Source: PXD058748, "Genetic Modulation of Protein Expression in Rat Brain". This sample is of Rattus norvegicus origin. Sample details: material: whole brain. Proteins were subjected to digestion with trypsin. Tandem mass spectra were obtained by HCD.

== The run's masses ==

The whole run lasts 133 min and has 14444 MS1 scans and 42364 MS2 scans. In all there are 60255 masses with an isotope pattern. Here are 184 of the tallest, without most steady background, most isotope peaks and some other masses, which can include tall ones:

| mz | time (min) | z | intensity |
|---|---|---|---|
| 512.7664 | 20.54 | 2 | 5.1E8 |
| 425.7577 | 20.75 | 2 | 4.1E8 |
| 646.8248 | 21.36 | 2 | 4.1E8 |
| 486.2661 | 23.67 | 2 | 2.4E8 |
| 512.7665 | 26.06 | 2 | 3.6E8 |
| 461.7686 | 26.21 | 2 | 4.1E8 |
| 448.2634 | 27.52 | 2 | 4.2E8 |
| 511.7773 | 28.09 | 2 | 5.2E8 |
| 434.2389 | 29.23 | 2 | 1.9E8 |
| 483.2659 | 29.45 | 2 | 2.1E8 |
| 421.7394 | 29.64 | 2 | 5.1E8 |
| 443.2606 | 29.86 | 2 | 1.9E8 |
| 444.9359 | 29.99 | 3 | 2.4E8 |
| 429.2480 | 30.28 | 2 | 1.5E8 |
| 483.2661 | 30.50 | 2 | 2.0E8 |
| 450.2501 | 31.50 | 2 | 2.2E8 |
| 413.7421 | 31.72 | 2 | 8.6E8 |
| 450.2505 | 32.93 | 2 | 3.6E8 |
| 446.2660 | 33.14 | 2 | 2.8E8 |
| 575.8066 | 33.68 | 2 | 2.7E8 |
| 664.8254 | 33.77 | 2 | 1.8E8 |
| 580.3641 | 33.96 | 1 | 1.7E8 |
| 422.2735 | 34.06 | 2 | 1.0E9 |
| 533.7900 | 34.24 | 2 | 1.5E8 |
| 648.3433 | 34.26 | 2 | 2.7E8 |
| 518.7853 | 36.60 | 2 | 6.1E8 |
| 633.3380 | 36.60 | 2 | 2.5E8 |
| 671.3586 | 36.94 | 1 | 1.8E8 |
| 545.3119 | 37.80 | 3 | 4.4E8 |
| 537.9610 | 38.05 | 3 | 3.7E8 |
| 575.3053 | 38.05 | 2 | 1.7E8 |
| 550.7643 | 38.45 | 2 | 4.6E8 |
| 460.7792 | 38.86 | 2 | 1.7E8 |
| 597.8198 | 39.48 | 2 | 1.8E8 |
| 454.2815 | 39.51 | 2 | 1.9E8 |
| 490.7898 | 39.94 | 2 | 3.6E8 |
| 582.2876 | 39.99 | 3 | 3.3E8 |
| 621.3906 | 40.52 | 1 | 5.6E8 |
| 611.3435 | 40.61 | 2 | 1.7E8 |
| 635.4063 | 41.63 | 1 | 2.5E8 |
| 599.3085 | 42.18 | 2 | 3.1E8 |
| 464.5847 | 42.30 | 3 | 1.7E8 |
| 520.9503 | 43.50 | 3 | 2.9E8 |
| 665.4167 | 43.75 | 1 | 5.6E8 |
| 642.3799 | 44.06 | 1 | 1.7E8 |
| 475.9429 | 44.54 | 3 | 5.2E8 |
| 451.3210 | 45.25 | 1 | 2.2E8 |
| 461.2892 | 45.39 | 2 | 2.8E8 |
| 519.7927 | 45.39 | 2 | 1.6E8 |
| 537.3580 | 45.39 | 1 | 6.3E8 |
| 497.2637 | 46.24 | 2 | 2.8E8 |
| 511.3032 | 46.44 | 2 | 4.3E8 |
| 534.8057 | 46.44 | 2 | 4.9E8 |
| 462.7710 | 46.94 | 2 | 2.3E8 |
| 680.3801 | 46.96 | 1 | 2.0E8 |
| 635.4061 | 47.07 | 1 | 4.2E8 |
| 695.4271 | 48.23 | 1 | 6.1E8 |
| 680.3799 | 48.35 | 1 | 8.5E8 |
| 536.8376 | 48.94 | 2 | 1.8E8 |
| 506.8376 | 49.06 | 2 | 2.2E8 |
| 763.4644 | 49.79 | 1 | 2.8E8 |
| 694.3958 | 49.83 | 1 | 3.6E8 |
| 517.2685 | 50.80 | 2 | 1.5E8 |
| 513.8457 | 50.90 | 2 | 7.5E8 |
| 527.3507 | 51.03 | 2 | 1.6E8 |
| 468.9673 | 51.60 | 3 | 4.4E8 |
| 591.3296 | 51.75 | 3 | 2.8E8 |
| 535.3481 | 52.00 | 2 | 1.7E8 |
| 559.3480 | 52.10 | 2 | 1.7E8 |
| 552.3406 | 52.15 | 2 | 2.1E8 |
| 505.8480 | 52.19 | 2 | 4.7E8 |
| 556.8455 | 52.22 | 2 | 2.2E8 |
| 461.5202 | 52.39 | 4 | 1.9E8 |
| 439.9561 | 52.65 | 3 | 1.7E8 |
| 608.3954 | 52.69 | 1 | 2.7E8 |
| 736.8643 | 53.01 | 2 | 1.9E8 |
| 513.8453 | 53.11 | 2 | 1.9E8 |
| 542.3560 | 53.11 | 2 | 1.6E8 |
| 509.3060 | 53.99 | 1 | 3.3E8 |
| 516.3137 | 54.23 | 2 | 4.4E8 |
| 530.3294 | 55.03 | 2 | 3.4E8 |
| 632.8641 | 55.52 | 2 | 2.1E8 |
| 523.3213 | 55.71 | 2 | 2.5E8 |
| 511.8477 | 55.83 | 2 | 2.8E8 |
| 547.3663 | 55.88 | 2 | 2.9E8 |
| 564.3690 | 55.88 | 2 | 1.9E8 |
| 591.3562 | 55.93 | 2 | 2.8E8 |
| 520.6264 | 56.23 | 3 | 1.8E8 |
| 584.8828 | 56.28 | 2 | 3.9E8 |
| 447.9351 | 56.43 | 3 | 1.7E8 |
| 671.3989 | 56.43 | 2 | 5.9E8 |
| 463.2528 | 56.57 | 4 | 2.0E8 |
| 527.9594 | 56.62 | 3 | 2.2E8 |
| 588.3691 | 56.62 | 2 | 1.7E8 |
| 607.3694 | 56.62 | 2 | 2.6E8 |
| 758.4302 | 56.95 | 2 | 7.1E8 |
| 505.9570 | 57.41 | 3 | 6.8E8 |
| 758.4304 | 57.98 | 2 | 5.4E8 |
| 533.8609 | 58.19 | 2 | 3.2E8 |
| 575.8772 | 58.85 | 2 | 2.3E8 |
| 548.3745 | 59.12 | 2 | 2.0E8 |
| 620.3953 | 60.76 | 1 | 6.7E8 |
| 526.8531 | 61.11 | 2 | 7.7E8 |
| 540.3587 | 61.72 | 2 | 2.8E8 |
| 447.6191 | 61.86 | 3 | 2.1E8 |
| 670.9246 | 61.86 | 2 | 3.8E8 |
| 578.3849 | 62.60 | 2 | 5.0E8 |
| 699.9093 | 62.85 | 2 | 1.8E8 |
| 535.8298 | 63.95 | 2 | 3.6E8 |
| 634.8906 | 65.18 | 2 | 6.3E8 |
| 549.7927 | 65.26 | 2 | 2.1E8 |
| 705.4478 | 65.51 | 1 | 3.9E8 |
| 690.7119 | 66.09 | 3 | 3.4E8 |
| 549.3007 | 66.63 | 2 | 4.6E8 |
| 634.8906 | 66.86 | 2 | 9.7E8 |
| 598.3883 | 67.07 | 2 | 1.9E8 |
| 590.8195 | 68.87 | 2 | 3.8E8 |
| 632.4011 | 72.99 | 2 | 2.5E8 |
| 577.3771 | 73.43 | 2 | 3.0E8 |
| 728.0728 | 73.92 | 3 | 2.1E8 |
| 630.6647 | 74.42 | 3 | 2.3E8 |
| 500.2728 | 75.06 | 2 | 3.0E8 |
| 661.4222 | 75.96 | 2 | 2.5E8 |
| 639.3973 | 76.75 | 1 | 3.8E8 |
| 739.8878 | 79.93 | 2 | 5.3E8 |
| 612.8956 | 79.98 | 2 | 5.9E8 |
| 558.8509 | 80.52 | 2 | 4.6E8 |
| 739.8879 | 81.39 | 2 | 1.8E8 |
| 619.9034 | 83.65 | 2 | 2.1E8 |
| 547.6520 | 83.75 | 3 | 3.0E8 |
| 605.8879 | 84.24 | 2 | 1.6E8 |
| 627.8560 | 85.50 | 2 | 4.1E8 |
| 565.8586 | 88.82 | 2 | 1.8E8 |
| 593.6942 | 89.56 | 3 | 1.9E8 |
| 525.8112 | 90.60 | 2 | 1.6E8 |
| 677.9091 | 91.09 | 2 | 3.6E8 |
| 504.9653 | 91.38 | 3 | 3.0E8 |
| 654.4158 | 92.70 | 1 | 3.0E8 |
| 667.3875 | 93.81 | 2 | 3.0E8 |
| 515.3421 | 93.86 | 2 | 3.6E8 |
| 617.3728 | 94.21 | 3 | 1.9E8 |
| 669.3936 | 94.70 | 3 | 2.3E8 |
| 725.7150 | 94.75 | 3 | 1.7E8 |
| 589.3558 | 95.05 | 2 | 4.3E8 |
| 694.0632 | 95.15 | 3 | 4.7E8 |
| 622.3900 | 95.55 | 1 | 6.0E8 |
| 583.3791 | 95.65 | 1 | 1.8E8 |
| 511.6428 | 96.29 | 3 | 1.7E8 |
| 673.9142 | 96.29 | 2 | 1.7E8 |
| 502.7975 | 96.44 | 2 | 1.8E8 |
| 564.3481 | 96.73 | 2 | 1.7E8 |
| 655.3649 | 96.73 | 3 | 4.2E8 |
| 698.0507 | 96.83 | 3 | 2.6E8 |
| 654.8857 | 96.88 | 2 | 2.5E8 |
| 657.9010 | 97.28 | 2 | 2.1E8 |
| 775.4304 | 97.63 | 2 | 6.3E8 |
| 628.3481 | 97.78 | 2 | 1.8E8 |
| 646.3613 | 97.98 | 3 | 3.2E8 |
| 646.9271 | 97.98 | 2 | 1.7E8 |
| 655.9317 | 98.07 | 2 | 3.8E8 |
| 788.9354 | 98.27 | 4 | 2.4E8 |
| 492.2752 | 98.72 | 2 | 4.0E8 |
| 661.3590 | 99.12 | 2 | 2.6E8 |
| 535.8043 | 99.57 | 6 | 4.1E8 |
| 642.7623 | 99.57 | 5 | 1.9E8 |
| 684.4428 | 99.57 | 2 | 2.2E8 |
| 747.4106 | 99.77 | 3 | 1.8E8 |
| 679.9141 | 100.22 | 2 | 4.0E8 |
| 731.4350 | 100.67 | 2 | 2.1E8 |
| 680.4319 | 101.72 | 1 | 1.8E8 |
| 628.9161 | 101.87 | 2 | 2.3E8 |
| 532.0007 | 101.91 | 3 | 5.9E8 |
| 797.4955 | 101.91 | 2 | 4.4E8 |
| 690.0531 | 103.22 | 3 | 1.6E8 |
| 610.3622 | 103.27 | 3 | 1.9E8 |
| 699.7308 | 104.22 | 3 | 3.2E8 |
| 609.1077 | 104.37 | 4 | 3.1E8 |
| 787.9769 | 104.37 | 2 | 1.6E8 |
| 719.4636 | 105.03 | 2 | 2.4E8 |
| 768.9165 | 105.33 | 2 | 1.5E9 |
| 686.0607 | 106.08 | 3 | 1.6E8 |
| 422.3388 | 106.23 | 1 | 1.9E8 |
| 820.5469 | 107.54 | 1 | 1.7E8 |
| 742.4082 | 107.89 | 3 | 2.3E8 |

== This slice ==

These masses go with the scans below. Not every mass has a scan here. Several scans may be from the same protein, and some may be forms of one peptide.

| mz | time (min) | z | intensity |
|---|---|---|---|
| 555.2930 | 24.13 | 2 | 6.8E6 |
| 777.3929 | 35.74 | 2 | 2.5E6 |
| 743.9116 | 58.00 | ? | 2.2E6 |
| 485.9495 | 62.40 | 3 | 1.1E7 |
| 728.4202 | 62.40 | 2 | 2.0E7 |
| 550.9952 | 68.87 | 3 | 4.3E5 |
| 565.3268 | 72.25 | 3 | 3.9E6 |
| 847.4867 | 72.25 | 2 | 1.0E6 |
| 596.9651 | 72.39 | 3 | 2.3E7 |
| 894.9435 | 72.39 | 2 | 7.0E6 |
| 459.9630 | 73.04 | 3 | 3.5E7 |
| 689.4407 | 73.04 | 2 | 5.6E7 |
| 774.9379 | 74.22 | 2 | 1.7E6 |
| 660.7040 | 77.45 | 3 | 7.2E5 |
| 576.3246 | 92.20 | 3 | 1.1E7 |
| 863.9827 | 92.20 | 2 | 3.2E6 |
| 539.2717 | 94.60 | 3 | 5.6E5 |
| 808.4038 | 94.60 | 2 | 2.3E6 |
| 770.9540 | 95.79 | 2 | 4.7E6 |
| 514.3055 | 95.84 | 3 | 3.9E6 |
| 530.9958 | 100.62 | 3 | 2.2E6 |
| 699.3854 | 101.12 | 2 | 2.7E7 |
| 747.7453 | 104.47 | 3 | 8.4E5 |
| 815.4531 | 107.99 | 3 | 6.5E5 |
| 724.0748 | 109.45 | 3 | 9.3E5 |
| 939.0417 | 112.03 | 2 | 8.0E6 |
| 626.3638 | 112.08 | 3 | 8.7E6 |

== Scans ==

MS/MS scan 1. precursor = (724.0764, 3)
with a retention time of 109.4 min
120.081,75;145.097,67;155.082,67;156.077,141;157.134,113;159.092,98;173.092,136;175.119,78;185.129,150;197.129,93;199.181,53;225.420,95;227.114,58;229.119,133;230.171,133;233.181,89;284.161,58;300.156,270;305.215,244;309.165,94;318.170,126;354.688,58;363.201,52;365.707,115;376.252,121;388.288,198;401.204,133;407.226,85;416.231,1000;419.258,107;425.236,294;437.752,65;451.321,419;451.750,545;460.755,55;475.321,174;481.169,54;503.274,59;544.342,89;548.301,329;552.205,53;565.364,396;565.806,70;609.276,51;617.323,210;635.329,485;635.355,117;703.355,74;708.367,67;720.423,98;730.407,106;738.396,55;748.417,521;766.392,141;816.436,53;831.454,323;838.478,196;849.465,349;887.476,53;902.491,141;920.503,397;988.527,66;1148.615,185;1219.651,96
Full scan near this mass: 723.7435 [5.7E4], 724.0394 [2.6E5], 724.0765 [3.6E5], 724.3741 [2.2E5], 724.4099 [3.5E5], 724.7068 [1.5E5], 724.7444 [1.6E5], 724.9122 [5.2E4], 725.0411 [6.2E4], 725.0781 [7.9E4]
Rank 1: [+304.2071]-NESLTALDALIC[+57.0215]NK[+304.2071] (99%)
Peak annotations:
b_4	748.417
b_3	635.329
y_1	451.321
b_6	920.503
y_2	565.364
b_5	849.465
b_2	548.301
b_5-H2O	831.454
ALD internal	300.156
intact tag	305.215
b_3-H2O	617.323
y_4	838.478
b_8	1148.615
AL internal	185.129
b_6-H2O	902.491
TA internal	173.092
TALD internal	401.204
LD internal	229.119
AL-CO internal	157.134
b_1	419.258
b_4-H2O	730.407
a_4	720.423
b_9	1219.651
y_3-NH3	708.367
TA-CO internal	145.097
TA-H2O internal	155.082
y_3-NH3^2+	354.688
y_3^2+	363.201

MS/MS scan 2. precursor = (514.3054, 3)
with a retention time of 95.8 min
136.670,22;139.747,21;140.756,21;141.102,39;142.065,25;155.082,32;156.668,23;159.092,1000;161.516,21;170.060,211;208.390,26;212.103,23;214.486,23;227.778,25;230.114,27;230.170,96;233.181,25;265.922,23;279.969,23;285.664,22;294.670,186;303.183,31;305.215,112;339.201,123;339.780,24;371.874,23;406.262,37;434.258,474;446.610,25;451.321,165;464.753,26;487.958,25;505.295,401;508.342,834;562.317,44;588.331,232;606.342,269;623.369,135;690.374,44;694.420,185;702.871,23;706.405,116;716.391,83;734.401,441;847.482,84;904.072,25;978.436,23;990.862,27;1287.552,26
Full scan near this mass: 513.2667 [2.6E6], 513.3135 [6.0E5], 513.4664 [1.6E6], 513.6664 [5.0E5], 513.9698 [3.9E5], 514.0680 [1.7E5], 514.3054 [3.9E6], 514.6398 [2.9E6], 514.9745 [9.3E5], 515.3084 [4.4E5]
Rank 1: [+304.2071]-EATQLWGK[+304.2071] (99%)
Peak annotations:
imm. W	159.092
y_2	508.342
b_1	434.258
b_4	734.401
b_2	505.295
b_3	606.342
b_3-H2O	588.331
y_3	694.420
y_1	451.321
y_3-NH3^2+	339.201
a_4	706.405
intact tag	305.215
b_5	847.482
b_4-H2O	716.391
a_1	406.262
TQ internal	230.114
TQ-H2O internal	212.103

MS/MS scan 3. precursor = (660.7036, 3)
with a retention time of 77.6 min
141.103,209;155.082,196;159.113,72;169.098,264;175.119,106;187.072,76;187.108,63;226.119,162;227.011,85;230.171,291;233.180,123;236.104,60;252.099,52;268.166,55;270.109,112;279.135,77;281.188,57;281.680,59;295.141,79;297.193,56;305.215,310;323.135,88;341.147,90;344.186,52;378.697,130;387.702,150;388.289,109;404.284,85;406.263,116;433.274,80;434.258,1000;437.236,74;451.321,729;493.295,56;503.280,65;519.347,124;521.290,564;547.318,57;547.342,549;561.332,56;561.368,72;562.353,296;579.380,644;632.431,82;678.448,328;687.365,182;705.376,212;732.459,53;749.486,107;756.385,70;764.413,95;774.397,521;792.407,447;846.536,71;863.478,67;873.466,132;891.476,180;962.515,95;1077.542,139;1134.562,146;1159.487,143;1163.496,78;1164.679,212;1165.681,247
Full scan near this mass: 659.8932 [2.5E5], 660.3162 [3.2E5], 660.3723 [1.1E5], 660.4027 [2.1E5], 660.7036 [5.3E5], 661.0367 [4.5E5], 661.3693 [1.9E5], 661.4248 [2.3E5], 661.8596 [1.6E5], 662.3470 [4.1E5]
Rank 1: [+304.2071]-ESPSSVADGPAVQK[+304.2071] (99%)
Peak annotations:
b_1	434.258
y_1	451.321
y_2	579.380
b_2	521.290
b_5-H2O	774.397
b_5	792.407
y_3	678.448
intact tag	305.215
y_2-NH3	562.353
PA internal	169.098
b_4	705.376
PA-CO internal	141.103
GP internal	155.082
b_4-H2O	687.365
b_6	891.476
GPA internal	226.119
b_9	1134.562
b_8	1077.542
b_6-H2O	873.466
a_1	406.263
DGP internal	270.109
y_4	749.486
a_5	764.413
b_7	962.515
ADGP internal	341.147
AD internal	187.072
y_2-H2O	561.368
SV-CO internal	159.113
y_5	846.536
a_6	863.478
b_2-H2O	503.280
SV internal	187.108
y_2-NH3^2+	281.680
a_2	493.295
PAV internal	268.166
y_4-NH3	732.459

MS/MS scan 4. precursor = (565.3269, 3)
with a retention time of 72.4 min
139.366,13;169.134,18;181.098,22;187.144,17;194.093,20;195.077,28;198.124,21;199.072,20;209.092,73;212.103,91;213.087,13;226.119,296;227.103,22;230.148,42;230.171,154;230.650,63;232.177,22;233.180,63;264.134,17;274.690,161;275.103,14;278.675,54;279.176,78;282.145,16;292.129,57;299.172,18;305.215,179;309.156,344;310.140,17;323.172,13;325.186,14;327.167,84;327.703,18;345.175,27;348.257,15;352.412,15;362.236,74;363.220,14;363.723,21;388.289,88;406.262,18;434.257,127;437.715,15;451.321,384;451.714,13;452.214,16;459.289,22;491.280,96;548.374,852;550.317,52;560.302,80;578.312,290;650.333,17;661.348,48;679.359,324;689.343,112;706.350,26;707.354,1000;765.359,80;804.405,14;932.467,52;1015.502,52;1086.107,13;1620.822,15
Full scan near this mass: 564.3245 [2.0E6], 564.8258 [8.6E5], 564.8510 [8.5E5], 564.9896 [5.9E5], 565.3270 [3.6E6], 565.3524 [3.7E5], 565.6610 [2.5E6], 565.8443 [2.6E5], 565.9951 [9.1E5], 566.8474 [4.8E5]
Rank 1: [+304.2071]-EGSEPQTLPK[+304.2071] (99%)
Peak annotations:
b_4	707.354
y_2	548.374
y_1	451.321
PQT-H2O internal	309.156
a_4	679.359
PQ internal	226.119
b_3	578.312
intact tag	305.215
y_2^2+	274.690
b_1	434.257
b_4-H2O	689.343
b_2	491.280
PQT internal	327.167
b_3-H2O	560.302
EP-H2O internal	209.092
a_3	550.317
b_7-H2O	1015.502
b_6	932.467
EP internal	227.103
PQ-CO internal	198.124
a_1	406.262
b_5	804.405

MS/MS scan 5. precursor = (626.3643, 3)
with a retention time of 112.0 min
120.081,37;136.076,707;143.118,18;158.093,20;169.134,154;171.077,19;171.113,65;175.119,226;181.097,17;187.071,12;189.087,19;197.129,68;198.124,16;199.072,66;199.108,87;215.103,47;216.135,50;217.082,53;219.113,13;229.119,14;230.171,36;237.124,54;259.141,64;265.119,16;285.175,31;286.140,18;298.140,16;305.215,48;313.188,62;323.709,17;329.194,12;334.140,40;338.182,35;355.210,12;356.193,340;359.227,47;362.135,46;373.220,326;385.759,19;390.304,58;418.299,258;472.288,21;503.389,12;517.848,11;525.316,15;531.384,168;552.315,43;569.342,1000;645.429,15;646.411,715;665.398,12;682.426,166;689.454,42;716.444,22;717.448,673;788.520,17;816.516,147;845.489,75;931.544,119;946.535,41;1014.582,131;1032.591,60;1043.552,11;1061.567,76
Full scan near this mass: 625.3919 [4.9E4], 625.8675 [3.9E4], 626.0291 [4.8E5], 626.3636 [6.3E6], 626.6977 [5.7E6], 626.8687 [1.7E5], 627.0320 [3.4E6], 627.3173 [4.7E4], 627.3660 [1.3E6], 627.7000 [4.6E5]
Rank 1: [+304.2071]-LLDAVDTYIPVPTR (99%)
Peak annotations:
y_5	569.342
b_3	646.411
imm. Y	136.076
b_4	717.448
y_3-NH3	356.193
y_3	373.220
b_1	418.299
y_1	175.119
b_2	531.384
y_6	682.426
PV-CO internal	169.134
b_5	816.516
b_7-H2O	1014.582
b_6	931.544
PT internal	199.108
y_9	1061.567
y_7	845.489
PV internal	197.129
DT-H2O internal	199.072
AV internal	171.113
y_2-NH3	259.141
b_7	1032.591
a_1	390.304
TY-CO internal	237.124
DT internal	217.082
intact tag	305.215
VD internal	215.103
y_5-NH3	552.315
a_4	689.454
y_8	946.535
y_5^2+	285.175
y_4	472.288
y_1-NH3	158.093
DT-CO internal	189.087
AV-CO internal	143.118
DAV internal	286.140
PT-H2O internal	181.097
a_5	788.520
TY internal	265.119
LD internal	229.119
y_6-NH3	665.398
a_2	503.389
y_3-H2O	355.210
DA internal	187.071
y_9-H2O	1043.552

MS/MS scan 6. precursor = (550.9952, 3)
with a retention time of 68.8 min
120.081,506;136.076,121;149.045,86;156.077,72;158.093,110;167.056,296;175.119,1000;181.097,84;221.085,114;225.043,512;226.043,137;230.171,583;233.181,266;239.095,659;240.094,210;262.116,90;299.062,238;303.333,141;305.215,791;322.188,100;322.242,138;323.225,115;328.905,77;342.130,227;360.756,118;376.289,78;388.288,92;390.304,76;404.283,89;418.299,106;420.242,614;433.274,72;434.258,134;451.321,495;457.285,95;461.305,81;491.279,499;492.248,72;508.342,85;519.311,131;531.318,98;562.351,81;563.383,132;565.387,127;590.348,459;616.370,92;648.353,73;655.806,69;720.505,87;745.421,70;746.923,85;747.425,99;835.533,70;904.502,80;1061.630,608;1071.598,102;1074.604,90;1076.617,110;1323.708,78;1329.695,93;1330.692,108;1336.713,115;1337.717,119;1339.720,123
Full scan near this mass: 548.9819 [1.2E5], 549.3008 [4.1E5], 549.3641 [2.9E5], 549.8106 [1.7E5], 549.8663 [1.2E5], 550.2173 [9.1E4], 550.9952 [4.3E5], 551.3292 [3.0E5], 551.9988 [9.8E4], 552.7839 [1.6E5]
Rank 1: [+304.2071]-DAVPEDIK[+304.2071]R (85%)
Peak annotations:
y_1	175.119
intact tag	305.215
b_1	420.242
y_6	1061.630
b_2	491.279
b_3	590.348
PED internal	342.130
y_3^2+	360.756
y_1-NH3	158.093
y_6^2+	531.318
y_8^2+	616.370
y_3	720.505
a_3	562.351
y_4	835.533

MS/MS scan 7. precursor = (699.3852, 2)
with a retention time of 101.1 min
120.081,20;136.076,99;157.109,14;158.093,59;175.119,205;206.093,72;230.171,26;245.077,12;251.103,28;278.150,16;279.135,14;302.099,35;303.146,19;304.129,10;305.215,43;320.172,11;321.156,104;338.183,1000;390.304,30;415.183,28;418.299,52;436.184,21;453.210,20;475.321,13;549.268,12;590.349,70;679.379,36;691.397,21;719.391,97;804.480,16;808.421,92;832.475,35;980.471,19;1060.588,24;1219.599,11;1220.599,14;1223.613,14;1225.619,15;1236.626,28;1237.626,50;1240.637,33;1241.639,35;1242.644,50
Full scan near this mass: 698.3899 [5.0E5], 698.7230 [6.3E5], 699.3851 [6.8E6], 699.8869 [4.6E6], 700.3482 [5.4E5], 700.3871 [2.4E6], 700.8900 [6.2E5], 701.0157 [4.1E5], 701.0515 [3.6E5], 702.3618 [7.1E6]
Rank 1: [+304.2071]-LGDEILDYR (99%)
Peak annotations:
y_2	338.183
y_1	175.119
y_2-NH3	321.156
imm. Y	136.076
b_4	719.391
y_6	808.421
b_3	590.349
y_1-NH3	158.093
b_1	418.299
intact tag	305.215
y_5	679.379
b_5	832.475
GDE internal	302.099
a_1	390.304
GDEI internal	415.183
b_7	1060.588
a_4	691.397
y_3-NH3	436.184
y_3	453.210
y_8	980.471
a_5	804.480
y_1-H2O	157.109
b_2	475.321
y_4-NH3	549.268
DE internal	245.077
y_2-H2O	320.172

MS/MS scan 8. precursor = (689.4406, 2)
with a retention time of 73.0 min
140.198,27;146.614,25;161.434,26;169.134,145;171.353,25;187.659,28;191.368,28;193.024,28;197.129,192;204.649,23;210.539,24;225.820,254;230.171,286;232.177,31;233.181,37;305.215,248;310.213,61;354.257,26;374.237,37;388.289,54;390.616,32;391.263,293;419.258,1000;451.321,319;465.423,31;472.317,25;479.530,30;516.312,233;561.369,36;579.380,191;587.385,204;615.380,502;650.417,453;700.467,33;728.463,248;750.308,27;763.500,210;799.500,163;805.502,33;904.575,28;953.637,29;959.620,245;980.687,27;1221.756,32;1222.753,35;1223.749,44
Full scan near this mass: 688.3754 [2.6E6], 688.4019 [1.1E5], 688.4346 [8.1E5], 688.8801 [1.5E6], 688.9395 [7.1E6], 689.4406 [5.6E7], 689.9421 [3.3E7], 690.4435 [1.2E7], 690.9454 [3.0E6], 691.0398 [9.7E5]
Rank 1: [+304.2071]-NPVIAQK[+304.2071] (99%)
Peak annotations:
b_1	419.258
b_3	615.380
y_3	650.417
y_1	451.321
a_1	391.263
intact tag	305.215
b_4	728.463
y_6	959.620
b_2	516.312
y_4	763.500
a_3	587.385
PV internal	197.129
y_2	579.380
b_5	799.500
PV-CO internal	169.134
PVI internal	310.213
y_2-H2O	561.369
a_4	700.467

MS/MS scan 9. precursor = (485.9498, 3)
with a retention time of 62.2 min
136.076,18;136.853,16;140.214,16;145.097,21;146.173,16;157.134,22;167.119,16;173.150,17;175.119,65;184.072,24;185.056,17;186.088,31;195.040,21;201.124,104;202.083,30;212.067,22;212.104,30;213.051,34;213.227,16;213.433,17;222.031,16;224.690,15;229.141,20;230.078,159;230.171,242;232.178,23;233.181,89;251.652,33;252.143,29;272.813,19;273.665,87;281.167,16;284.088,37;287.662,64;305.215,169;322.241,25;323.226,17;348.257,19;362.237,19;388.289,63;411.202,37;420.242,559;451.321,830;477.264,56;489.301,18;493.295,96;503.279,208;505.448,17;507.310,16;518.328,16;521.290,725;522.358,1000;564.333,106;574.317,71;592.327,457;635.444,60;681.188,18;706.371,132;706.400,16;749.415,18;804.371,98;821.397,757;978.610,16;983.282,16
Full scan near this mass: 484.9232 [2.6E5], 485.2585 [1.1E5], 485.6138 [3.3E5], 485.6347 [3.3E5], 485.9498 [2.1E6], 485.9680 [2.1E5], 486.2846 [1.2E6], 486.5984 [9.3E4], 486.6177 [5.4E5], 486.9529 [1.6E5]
Rank 1: [+304.2071]-DTANDLAK[+304.2071] (99%)
Peak annotations:
y_2	522.358
y_1	451.321
b_5	821.397
b_2	521.290
b_1	420.242
b_3	592.327
b_2-H2O	503.279
intact tag	305.215
ND internal	230.078
b_4	706.371
a_3	564.333
b_5-NH3	804.371
a_2	493.295
b_3-H2O	574.317
y_3	635.444
AN internal	186.088
ND-CO internal	202.083

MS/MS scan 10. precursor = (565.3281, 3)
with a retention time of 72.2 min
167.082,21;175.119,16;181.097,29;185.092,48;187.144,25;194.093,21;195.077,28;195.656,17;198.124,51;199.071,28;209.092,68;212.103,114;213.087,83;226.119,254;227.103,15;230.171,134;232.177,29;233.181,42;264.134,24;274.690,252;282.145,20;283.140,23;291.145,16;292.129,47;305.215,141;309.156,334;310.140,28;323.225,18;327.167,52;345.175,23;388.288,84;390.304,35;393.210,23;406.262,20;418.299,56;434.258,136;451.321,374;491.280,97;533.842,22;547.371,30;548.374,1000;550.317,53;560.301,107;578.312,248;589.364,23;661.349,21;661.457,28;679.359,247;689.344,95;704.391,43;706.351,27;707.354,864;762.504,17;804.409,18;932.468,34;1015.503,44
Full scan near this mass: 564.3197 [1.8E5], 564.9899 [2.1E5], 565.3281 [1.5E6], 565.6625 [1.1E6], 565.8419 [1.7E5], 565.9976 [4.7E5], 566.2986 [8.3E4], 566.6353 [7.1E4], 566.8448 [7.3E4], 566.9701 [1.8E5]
Same precursor as scan 4 and at about the same time. Shared peaks include scan 4's b_2, b_3, b_4, b_5, b_6, y_1, y_2 and y_2^2+.
Rank 1: [+304.2071]-EGSEPQTLPK[+304.2071] (99%)
Peak annotations:
y_2	548.374
b_4	707.354
y_1	451.321
PQT-H2O internal	309.156
PQ internal	226.119
y_2^2+	274.690
b_3	578.312
a_4	679.359
intact tag	305.215
b_1	434.258
b_3-H2O	560.301
b_2	491.280
b_4-H2O	689.344
EP-H2O internal	209.092
a_3	550.317
PQT internal	327.167
PQ-CO internal	198.124
b_7-H2O	1015.503
b_6	932.468
y_3	661.457
a_1	406.262
b_5	804.409
y_4	762.504
EP internal	227.103

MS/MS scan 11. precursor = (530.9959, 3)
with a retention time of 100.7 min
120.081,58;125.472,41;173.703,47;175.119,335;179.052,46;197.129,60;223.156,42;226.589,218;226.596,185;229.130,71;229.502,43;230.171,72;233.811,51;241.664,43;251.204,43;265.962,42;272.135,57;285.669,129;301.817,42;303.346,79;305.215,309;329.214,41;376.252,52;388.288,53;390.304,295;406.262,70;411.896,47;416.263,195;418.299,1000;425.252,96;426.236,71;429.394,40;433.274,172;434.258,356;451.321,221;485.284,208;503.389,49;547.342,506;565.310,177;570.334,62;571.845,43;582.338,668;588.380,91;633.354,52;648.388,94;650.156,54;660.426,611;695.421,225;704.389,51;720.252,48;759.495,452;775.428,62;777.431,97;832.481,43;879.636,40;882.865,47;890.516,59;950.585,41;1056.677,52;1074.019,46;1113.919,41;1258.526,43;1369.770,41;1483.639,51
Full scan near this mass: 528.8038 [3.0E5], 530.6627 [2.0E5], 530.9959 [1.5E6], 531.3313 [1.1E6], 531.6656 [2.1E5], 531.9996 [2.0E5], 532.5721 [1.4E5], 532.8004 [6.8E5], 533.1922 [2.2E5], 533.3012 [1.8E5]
Rank 1: [+304.2071]-ELLVHLPPVNR (99%)
Peak annotations:
y_5	582.338
b_3	660.426
b_2	547.342
b_4	759.495
b_1	434.258
y_1	175.119
intact tag	305.215
y_6	695.421
y_4	485.284
y_5-NH3	565.310
a_1	406.262
PV internal	197.129
y_2-NH3	272.135
y_7	832.481

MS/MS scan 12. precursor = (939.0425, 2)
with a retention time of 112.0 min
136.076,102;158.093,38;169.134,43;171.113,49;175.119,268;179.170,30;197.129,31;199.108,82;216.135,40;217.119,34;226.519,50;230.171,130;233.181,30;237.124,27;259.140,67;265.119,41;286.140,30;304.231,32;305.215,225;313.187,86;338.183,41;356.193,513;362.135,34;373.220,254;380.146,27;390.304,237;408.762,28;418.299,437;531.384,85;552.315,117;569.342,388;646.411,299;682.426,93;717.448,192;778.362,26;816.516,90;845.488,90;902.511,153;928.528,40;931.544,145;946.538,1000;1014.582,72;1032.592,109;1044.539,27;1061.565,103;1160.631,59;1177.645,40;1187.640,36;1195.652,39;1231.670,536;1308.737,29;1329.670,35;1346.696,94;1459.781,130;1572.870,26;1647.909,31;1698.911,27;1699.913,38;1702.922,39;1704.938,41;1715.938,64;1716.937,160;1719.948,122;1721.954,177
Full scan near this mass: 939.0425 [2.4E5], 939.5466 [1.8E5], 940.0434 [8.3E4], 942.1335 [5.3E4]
The same neutral mass as scan 5, at another charge and at about the same time. Shared peaks include scan 5's b_7, y_1, y_3, y_5, y_6, y_7, y_8 and y_9.
Rank 1: [+304.2071]-LLDAVDTYIPVPTR (99%)
Peak annotations:
y_8	946.538
y_11	1231.670
y_3-NH3	356.193
b_1	418.299
y_5	569.342
b_3	646.411
y_1	175.119
y_3	373.220
a_1	390.304
intact tag	305.215
b_4	717.448
b_6	931.544
y_13	1459.781
y_5-NH3	552.315
b_7	1032.592
y_9	1061.565
imm. Y	136.076
y_12	1346.696
y_6	682.426
y_7	845.488
b_5	816.516
b_2	531.384
PT internal	199.108
b_7-H2O	1014.582
y_2-NH3	259.140
y_10	1160.631
AV internal	171.113
PV-CO internal	169.134
TY internal	265.119
y_8-H2O	928.528
b_8-H2O	1177.645
b_8	1195.652
y_1-NH3	158.093
y_12-NH3	1329.670
DTY-H2O internal	362.135
PV internal	197.129
DAV internal	286.140
b_9	1308.737
DTY internal	380.146
TY-CO internal	237.124
y_9-NH3	1044.539

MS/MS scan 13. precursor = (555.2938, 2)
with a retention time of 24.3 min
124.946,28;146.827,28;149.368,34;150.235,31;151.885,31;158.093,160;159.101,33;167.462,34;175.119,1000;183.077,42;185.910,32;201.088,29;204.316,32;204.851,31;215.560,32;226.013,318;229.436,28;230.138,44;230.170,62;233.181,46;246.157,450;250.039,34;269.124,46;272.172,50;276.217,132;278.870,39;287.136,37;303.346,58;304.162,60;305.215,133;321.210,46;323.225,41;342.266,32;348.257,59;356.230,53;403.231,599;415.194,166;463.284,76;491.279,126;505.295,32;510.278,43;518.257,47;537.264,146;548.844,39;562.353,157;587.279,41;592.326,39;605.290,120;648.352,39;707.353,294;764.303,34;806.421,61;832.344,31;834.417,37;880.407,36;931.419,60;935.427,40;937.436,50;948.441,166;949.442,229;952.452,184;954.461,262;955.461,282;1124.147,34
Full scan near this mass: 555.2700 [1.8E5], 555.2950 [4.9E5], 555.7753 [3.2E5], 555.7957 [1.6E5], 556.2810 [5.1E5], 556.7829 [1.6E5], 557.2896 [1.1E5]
Rank 1: [+304.2071]-AESDVER (95%)
Peak annotations:
y_1	175.119
y_3	403.231
b_4	707.353
y_1-NH3	158.093
intact tag	305.215
y_5	605.290
b_5	806.421
y_2	304.162
a_1	348.257
y_4	518.257
y_5-H2O	587.279
b_3	592.326
y_2-NH3	287.136
b_2	505.295

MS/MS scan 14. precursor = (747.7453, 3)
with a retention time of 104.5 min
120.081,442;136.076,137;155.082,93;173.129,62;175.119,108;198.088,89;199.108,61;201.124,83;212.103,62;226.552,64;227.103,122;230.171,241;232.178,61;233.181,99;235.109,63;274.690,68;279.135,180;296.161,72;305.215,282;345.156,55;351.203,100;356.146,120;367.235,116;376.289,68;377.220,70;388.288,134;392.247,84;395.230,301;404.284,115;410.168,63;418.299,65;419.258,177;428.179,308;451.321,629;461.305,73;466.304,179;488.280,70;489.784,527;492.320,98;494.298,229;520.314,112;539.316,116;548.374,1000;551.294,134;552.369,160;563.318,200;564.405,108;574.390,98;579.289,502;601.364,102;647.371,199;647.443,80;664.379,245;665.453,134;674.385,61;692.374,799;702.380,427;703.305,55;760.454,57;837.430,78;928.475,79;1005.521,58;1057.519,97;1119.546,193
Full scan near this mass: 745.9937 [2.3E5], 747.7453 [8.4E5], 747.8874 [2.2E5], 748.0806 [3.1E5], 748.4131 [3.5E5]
Rank 1: [+304.2071]-NC[+57.0215]IPGSADFQSLVPK[+304.2071] (99%)
Peak annotations:
y_2	548.374
b_3	692.374
y_1	451.321
b_2	579.289
imm. F	120.081
PGSAD internal	428.179
intact tag	305.215
a_3	664.379
b_8	1119.546
b_1	419.258
a_2	551.294
y_3	647.443
y_2^2+	274.690
Likely also present: [+304.2071]-SFYPEEVSSM[+15.9949]VLTK[+304.2071] [z=3] - b_2 539.316, y_2 552.369, y_3 665.453, b_3 702.380, b_5 928.475, b_6 1057.519

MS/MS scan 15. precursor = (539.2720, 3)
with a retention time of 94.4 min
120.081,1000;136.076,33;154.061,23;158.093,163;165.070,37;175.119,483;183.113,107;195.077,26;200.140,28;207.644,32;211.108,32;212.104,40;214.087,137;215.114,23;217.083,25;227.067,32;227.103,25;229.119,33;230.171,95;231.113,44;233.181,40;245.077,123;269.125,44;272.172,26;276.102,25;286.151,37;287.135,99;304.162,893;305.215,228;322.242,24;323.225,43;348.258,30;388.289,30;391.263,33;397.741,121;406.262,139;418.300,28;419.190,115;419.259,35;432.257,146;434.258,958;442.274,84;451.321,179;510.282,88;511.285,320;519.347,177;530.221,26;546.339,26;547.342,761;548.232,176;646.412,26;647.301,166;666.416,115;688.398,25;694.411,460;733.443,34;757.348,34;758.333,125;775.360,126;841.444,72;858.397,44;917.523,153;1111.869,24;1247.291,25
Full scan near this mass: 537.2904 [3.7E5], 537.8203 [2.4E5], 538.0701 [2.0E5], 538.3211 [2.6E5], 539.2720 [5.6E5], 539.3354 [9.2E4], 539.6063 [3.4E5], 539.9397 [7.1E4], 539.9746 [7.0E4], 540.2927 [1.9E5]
Rank 1: [+304.2071]-EIFM[+15.9949]QVEDER (99%)
Peak annotations:
imm. F	120.081
b_1	434.258
y_2	304.162
b_2	547.342
y_1	175.119
b_3	694.411
intact tag	305.215
a_2	519.347
y_4	548.232
y_5	647.301
y_1-NH3	158.093
a_1	406.262
y_6	775.360
y_6-NH3	758.333
ED internal	245.077
a_3	666.416
y_3	419.190
y_2-NH3	287.135
b_4	841.444
y_7-CH4SO	858.397
y_2-H2O	286.151
y_6-H2O	757.348
VE internal	229.119
VE-H2O internal	211.108
ED-H2O internal	227.067
y_4-H2O	530.221
M[+15.9949]Q internal	276.102
ED-CO internal	217.083

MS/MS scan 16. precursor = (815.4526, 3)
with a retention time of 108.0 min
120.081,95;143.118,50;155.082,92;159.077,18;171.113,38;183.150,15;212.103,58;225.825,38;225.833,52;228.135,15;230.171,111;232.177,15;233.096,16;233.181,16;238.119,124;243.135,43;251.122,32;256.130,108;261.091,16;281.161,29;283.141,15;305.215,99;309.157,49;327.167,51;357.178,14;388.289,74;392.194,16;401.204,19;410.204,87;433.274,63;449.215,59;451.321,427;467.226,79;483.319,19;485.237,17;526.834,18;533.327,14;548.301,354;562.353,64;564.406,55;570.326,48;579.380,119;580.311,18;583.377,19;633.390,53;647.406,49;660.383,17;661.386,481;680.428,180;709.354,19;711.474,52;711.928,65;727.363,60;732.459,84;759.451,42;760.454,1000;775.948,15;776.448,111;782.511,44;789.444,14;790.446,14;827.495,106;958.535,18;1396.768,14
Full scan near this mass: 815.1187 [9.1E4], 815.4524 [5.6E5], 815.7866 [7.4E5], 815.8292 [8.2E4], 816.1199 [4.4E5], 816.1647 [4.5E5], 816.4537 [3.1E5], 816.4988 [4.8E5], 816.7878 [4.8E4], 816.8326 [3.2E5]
Rank 1: [+304.2071]-QDLVPGTATGLEMFTQK[+304.2071] (99%)
Peak annotations:
b_4	760.454
b_3	661.386
y_1	451.321
b_2	548.301
y_3	680.428
PGT-H2O internal	238.119
y_2	579.380
PGT internal	256.130
y_4	827.495
intact tag	305.215
imm. F	120.081
PG internal	155.082
a_4	732.459
y_2-NH3	562.353
b_1	433.274
a_3	633.390
PGTA internal	327.167
GL-CO internal	143.118
LE internal	243.135
GL internal	171.113
TGLE internal	401.204
GT internal	159.077
y_5	958.535
PGTATG internal	485.237
EM internal	261.091
EM-CO internal	233.096

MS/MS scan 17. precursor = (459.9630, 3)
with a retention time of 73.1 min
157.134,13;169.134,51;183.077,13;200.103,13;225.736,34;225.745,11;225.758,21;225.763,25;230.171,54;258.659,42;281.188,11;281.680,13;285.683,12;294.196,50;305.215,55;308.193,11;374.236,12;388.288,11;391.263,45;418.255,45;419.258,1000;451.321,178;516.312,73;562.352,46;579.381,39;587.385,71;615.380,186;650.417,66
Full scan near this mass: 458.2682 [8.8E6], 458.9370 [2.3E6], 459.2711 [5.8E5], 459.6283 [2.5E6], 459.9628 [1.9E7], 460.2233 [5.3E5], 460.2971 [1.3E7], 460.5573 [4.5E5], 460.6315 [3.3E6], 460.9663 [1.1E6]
Same neutral mass as scan 8, in a different charge state and at about the same time. Shared peaks include scan 8's b_1, b_2, b_3, y_1, y_2 and y_3.
Rank 1: [+304.2071]-NPVIAQK[+304.2071] (99%)
Peak annotations:
b_1	419.258
b_3	615.380
y_1	451.321
b_2	516.312
a_3	587.385
y_3	650.417
intact tag	305.215
y_2-NH3	562.352
a_1	391.263
y_2	579.381
y_2-NH3^2+	281.680
AQ internal	200.103

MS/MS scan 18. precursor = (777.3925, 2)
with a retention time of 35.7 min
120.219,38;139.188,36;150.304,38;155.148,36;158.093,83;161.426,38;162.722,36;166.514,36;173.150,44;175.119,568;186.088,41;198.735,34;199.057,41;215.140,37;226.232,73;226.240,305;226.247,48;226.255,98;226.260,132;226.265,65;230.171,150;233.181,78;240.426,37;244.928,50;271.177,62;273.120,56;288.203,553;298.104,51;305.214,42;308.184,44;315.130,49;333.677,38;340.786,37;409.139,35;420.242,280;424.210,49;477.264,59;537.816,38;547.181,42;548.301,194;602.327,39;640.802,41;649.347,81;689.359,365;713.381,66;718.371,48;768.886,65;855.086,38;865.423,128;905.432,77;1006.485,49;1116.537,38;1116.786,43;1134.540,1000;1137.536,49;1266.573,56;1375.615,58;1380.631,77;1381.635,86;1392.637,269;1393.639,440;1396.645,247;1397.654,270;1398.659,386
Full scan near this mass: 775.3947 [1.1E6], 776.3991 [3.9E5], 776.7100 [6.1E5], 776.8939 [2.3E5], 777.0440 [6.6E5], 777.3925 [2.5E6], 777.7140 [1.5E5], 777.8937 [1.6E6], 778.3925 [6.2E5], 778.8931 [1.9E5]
Rank 1: [+304.2071]-DGATSESGQELR (99%)
Peak annotations:
y_11	1134.540
y_1	175.119
y_2	288.203
y_6	689.359
b_1	420.242
b_3	548.301
b_6	865.423
y_1-NH3	158.093
b_4	649.347
y_8	905.432
y_2-NH3	271.177
b_2	477.264
SGQ internal	273.120
b_10	1266.573
GQE internal	315.130
y_9	1006.485
b_9	1137.536
b_5-H2O	718.371
intact tag	305.214
GQ internal	186.088
y_5	602.327
y_11-H2O	1116.537

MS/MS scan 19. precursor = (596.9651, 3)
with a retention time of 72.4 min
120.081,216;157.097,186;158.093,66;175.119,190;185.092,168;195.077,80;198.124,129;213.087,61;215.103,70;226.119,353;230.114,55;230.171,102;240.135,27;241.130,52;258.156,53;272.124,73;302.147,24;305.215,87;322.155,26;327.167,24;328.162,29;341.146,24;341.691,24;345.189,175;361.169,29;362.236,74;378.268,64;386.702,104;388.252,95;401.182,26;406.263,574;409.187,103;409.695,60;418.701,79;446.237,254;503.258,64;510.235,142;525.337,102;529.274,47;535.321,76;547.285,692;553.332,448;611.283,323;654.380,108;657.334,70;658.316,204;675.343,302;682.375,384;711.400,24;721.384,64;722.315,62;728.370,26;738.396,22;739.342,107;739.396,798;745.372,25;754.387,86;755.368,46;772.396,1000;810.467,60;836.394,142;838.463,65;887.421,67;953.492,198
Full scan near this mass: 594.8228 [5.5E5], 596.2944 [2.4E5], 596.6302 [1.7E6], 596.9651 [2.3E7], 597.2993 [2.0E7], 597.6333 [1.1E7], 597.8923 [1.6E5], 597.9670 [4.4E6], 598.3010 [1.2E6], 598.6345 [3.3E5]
Rank 1: [+304.2071]-TFEGVDPQTTSM[+15.9949]R (99%)
Peak annotations:
y_7-CH4SO	772.396
b_4	739.396
y_5-CH4SO	547.285
b_1	406.263
b_2	553.332
b_3	682.375
PQ internal	226.119
y_5	611.283
y_6-CH4SO	675.343
y_4-CH4SO	446.237
imm. F	120.081
b_6	953.492
y_1	175.119
GV internal	157.097
y_3-CH4SO	345.189
DP-CO internal	185.092
y_4	510.235
y_7	836.394
PQ-CO internal	198.124
a_3	654.380
y_6	739.342
y_7-CH4SO^2+	386.702
y_3	409.187
a_2	525.337
intact tag	305.215
y_7^2+	418.701
b_2-H2O	535.321
GVD internal	272.124
VD internal	215.103
y_8-CH4SO	887.421
y_1-NH3	158.093
b_5	838.463
a_1	378.268
b_4-H2O	721.384
y_6-NH3	722.315
DP internal	213.087
a_5	810.467
y_7-H2O^2+	409.695
QT internal	230.114
y_2-CH4SO	258.156
y_6-H2O^2+	361.169
y_2	322.155
a_4	711.400
DPQ internal	341.146
PQT internal	327.167

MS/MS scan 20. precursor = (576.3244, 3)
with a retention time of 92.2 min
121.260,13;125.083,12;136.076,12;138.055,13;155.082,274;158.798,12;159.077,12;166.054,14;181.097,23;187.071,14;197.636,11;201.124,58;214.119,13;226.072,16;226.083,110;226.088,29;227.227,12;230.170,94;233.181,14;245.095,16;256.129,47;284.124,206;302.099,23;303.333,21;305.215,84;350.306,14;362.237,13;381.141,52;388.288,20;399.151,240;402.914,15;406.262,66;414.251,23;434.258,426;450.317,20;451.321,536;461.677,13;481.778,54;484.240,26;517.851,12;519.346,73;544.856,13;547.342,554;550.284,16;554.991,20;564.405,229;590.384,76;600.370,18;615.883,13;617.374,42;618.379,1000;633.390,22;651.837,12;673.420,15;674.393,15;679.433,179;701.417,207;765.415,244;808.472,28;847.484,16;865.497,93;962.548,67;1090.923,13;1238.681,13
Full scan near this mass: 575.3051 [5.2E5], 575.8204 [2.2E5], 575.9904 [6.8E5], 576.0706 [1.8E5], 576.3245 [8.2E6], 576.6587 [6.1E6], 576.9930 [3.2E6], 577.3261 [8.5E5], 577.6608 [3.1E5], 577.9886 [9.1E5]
Rank 1: [+304.2071]-ELAM[+15.9949]PGEDLK[+304.2071] (99%)
Peak annotations:
b_3	618.379
b_2	547.342
y_1	451.321
b_1	434.258
PG internal	155.082
b_4	765.415
PGED internal	399.151
y_2	564.405
b_4-CH4SO	701.417
PGE internal	284.124
y_3	679.433
y_5	865.497
intact tag	305.215
a_3	590.384
a_2	519.346
y_6	962.548
a_1	406.262
y_6^2+	481.778
y_4	808.472
GED internal	302.099
precursor-CH4SO^3+	554.991
b_3-H2O	600.370
y_5-H2O	847.484
M[+15.9949]P internal	245.095
GE internal	187.071
GE-CO internal	159.077

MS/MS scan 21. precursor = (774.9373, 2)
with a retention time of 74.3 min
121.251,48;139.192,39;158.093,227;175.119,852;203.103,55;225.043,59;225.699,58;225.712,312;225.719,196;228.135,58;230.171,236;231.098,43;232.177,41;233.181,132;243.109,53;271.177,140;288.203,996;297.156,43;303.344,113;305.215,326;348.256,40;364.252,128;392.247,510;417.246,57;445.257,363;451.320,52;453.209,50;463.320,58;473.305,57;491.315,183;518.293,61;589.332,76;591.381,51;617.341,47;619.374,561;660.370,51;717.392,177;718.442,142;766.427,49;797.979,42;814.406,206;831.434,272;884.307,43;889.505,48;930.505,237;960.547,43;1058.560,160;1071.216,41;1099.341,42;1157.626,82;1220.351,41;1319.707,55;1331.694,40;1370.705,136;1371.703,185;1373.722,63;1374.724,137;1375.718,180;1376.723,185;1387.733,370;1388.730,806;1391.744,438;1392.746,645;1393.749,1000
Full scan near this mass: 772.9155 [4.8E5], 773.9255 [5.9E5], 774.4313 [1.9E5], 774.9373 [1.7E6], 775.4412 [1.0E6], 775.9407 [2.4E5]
Rank 1: [+304.2071]-SVQVNGAATELR (99%)
Peak annotations:
y_2	288.203
y_1	175.119
b_3	619.374
b_1	392.247
intact tag	305.215
y_8	831.434
y_9	930.505
y_1-NH3	158.093
y_8-NH3	814.406
b_2	491.315
y_7	717.392
y_10	1058.560
b_4	718.442
y_2-NH3	271.177
a_1	364.252
y_11	1157.626
y_5	589.332
y_4	518.293
VQ internal	228.135
a_2	463.320
b_2-H2O	473.305
y_3	417.246
TE-CO internal	203.103
NGA internal	243.109
y_6	660.370
a_3	591.381
precursor-NH3^2+	766.427
b_6	889.505
TE internal	231.098
b_7	960.547

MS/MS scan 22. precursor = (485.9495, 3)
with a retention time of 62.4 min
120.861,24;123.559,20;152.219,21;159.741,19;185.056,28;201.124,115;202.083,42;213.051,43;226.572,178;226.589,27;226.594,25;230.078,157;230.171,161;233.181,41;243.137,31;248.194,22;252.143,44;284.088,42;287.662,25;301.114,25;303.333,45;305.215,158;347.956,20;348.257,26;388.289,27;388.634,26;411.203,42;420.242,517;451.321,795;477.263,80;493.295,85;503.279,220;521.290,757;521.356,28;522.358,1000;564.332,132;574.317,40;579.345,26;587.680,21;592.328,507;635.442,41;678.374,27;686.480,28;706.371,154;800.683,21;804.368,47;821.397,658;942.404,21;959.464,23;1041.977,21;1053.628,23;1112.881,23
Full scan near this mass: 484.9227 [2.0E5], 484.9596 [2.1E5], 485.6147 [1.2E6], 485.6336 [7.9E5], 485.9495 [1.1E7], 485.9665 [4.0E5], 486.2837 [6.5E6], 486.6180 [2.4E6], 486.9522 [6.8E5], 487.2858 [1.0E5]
The same precursor as scan 9 and at about the same time. The peaks in common include scan 9's b_1, b_2, b_3, b_4, b_5, y_1, y_2 and y_3.
Rank 1: [+304.2071]-DTANDLAK[+304.2071] (99%)
Peak annotations:
y_2	522.358
y_1	451.321
b_2	521.290
b_5	821.397
b_1	420.242
b_3	592.328
b_2-H2O	503.279
intact tag	305.215
ND internal	230.078
b_4	706.371
a_3	564.332
a_2	493.295
b_5-NH3	804.368
ND-CO internal	202.083
y_3	635.442
b_3-H2O	574.317
a_4	678.374
AND internal	301.114

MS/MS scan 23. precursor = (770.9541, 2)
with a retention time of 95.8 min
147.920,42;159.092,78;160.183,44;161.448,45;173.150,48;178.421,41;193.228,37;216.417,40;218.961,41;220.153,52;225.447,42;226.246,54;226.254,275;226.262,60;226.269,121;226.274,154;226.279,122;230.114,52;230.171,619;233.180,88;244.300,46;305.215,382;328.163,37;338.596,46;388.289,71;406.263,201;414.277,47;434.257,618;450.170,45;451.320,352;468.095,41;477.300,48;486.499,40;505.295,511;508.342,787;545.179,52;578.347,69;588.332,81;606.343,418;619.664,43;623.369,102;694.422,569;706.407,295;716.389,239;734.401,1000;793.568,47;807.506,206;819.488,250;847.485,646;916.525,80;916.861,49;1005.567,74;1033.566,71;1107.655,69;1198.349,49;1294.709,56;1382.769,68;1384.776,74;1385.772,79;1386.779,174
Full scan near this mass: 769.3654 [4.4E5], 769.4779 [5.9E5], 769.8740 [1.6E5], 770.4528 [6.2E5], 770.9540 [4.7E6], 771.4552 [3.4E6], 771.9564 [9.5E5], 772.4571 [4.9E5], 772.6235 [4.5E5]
Same neutral mass as scan 2, in a different charge state and at about the same time. The peaks in common include scan 2's b_1, b_2, b_3, b_4, b_5, y_1, y_2 and y_3.
Rank 1: [+304.2071]-EATQLWGK[+304.2071] (99%)
Peak annotations:
b_4	734.401
y_2	508.342
b_5	847.485
b_1	434.257
y_3	694.422
b_2	505.295
b_3	606.343
intact tag	305.215
y_1	451.320
a_4	706.407
a_5	819.488
b_4-H2O	716.389
y_4	807.506
a_1	406.263
b_3-H2O	588.332
imm. W	159.092
a_6	1005.567
b_6	1033.566
a_3	578.347
y_7	1107.655
TQ internal	230.114
a_2	477.300

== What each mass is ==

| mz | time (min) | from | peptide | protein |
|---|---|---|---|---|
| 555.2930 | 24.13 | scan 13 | [+304.2071]-AESDVER | Arap1 |
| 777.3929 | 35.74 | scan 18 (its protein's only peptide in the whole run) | [+304.2071]-DGATSESGQELR | Gpr37l1 (rests on one peptide) |
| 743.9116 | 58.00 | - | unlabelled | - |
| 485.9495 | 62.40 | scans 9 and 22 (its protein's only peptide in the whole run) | [+304.2071]-DTANDLAK[+304.2071] | Kctd16 (rests on one peptide) |
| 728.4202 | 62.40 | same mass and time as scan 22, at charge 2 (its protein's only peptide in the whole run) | [+304.2071]-DTANDLAK[+304.2071] | Kctd16 (rests on one peptide) |
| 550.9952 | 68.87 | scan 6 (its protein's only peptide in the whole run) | [+304.2071]-DAVPEDIK[+304.2071]R | Vwa8 (rests on one peptide) |
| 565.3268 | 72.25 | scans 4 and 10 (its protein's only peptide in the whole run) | [+304.2071]-EGSEPQTLPK[+304.2071] | Cast (rests on one peptide) |
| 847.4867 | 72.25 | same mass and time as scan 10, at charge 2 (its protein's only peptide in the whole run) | [+304.2071]-EGSEPQTLPK[+304.2071] | Cast (rests on one peptide) |
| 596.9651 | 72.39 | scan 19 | [+304.2071]-TFEGVDPQTTSM[+15.9949]R | Gdi1 |
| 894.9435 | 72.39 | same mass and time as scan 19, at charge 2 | [+304.2071]-TFEGVDPQTTSM[+15.9949]R | Gdi1 |
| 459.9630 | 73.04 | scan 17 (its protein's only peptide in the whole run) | [+304.2071]-NPVIAQK[+304.2071] | Stip1 (rests on one peptide) |
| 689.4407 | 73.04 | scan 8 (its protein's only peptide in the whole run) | [+304.2071]-NPVIAQK[+304.2071] | Stip1 (rests on one peptide) |
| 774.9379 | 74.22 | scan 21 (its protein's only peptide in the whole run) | [+304.2071]-SVQVNGAATELR | Larp4b (rests on one peptide) |
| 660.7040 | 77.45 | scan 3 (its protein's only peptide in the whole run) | [+304.2071]-ESPSSVADGPAVQK[+304.2071] | Bltp1 (rests on one peptide) |
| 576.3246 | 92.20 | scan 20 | [+304.2071]-ELAM[+15.9949]PGEDLK[+304.2071] | Tufm |
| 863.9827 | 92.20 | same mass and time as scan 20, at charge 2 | [+304.2071]-ELAM[+15.9949]PGEDLK[+304.2071] | Tufm |
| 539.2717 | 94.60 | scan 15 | [+304.2071]-EIFM[+15.9949]QVEDER | Myh10 |
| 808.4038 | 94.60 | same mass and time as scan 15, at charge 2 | [+304.2071]-EIFM[+15.9949]QVEDER | Myh10 |
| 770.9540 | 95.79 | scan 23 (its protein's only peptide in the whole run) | [+304.2071]-EATQLWGK[+304.2071] | Scpep1 (rests on one peptide) |
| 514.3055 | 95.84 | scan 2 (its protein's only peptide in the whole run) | [+304.2071]-EATQLWGK[+304.2071] | Scpep1 (rests on one peptide) |
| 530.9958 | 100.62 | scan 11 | [+304.2071]-ELLVHLPPVNR | Arap1 |
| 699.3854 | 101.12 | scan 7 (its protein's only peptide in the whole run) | [+304.2071]-LGDEILDYR | Ablim2 (rests on one peptide) |
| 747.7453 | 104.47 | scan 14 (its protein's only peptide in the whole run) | [+304.2071]-NC[+57.0215]IPGSADFQSLVPK[+304.2071] | Kalrn (rests on one peptide) |
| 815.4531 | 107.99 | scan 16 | [+304.2071]-QDLVPGTATGLEMFTQK[+304.2071] | Epb41l1 (or a close relative) |
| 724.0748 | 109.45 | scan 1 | [+304.2071]-NESLTALDALIC[+57.0215]NK[+304.2071] | Plxnc1 |
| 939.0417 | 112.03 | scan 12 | [+304.2071]-LLDAVDTYIPVPTR | Tufm |
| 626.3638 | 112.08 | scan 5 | [+304.2071]-LLDAVDTYIPVPTR | Tufm |

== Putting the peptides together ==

- Scans 5, 12 and 20: 2 peptides of Elongation factor Tu, mitochondrial (Tufm, P85834). These scans cover residues 239-252 and 396-405 of its 452 residues.
- Scans 11 and 13: 2 peptides of Arf-GAP with Rho-GAP domain, ANK repeat and PH domain-containing protein 1 (Arap1, A0A8I6AQA1). These scans cover residues 404-410 and 1073-1083 of its 1454 residues.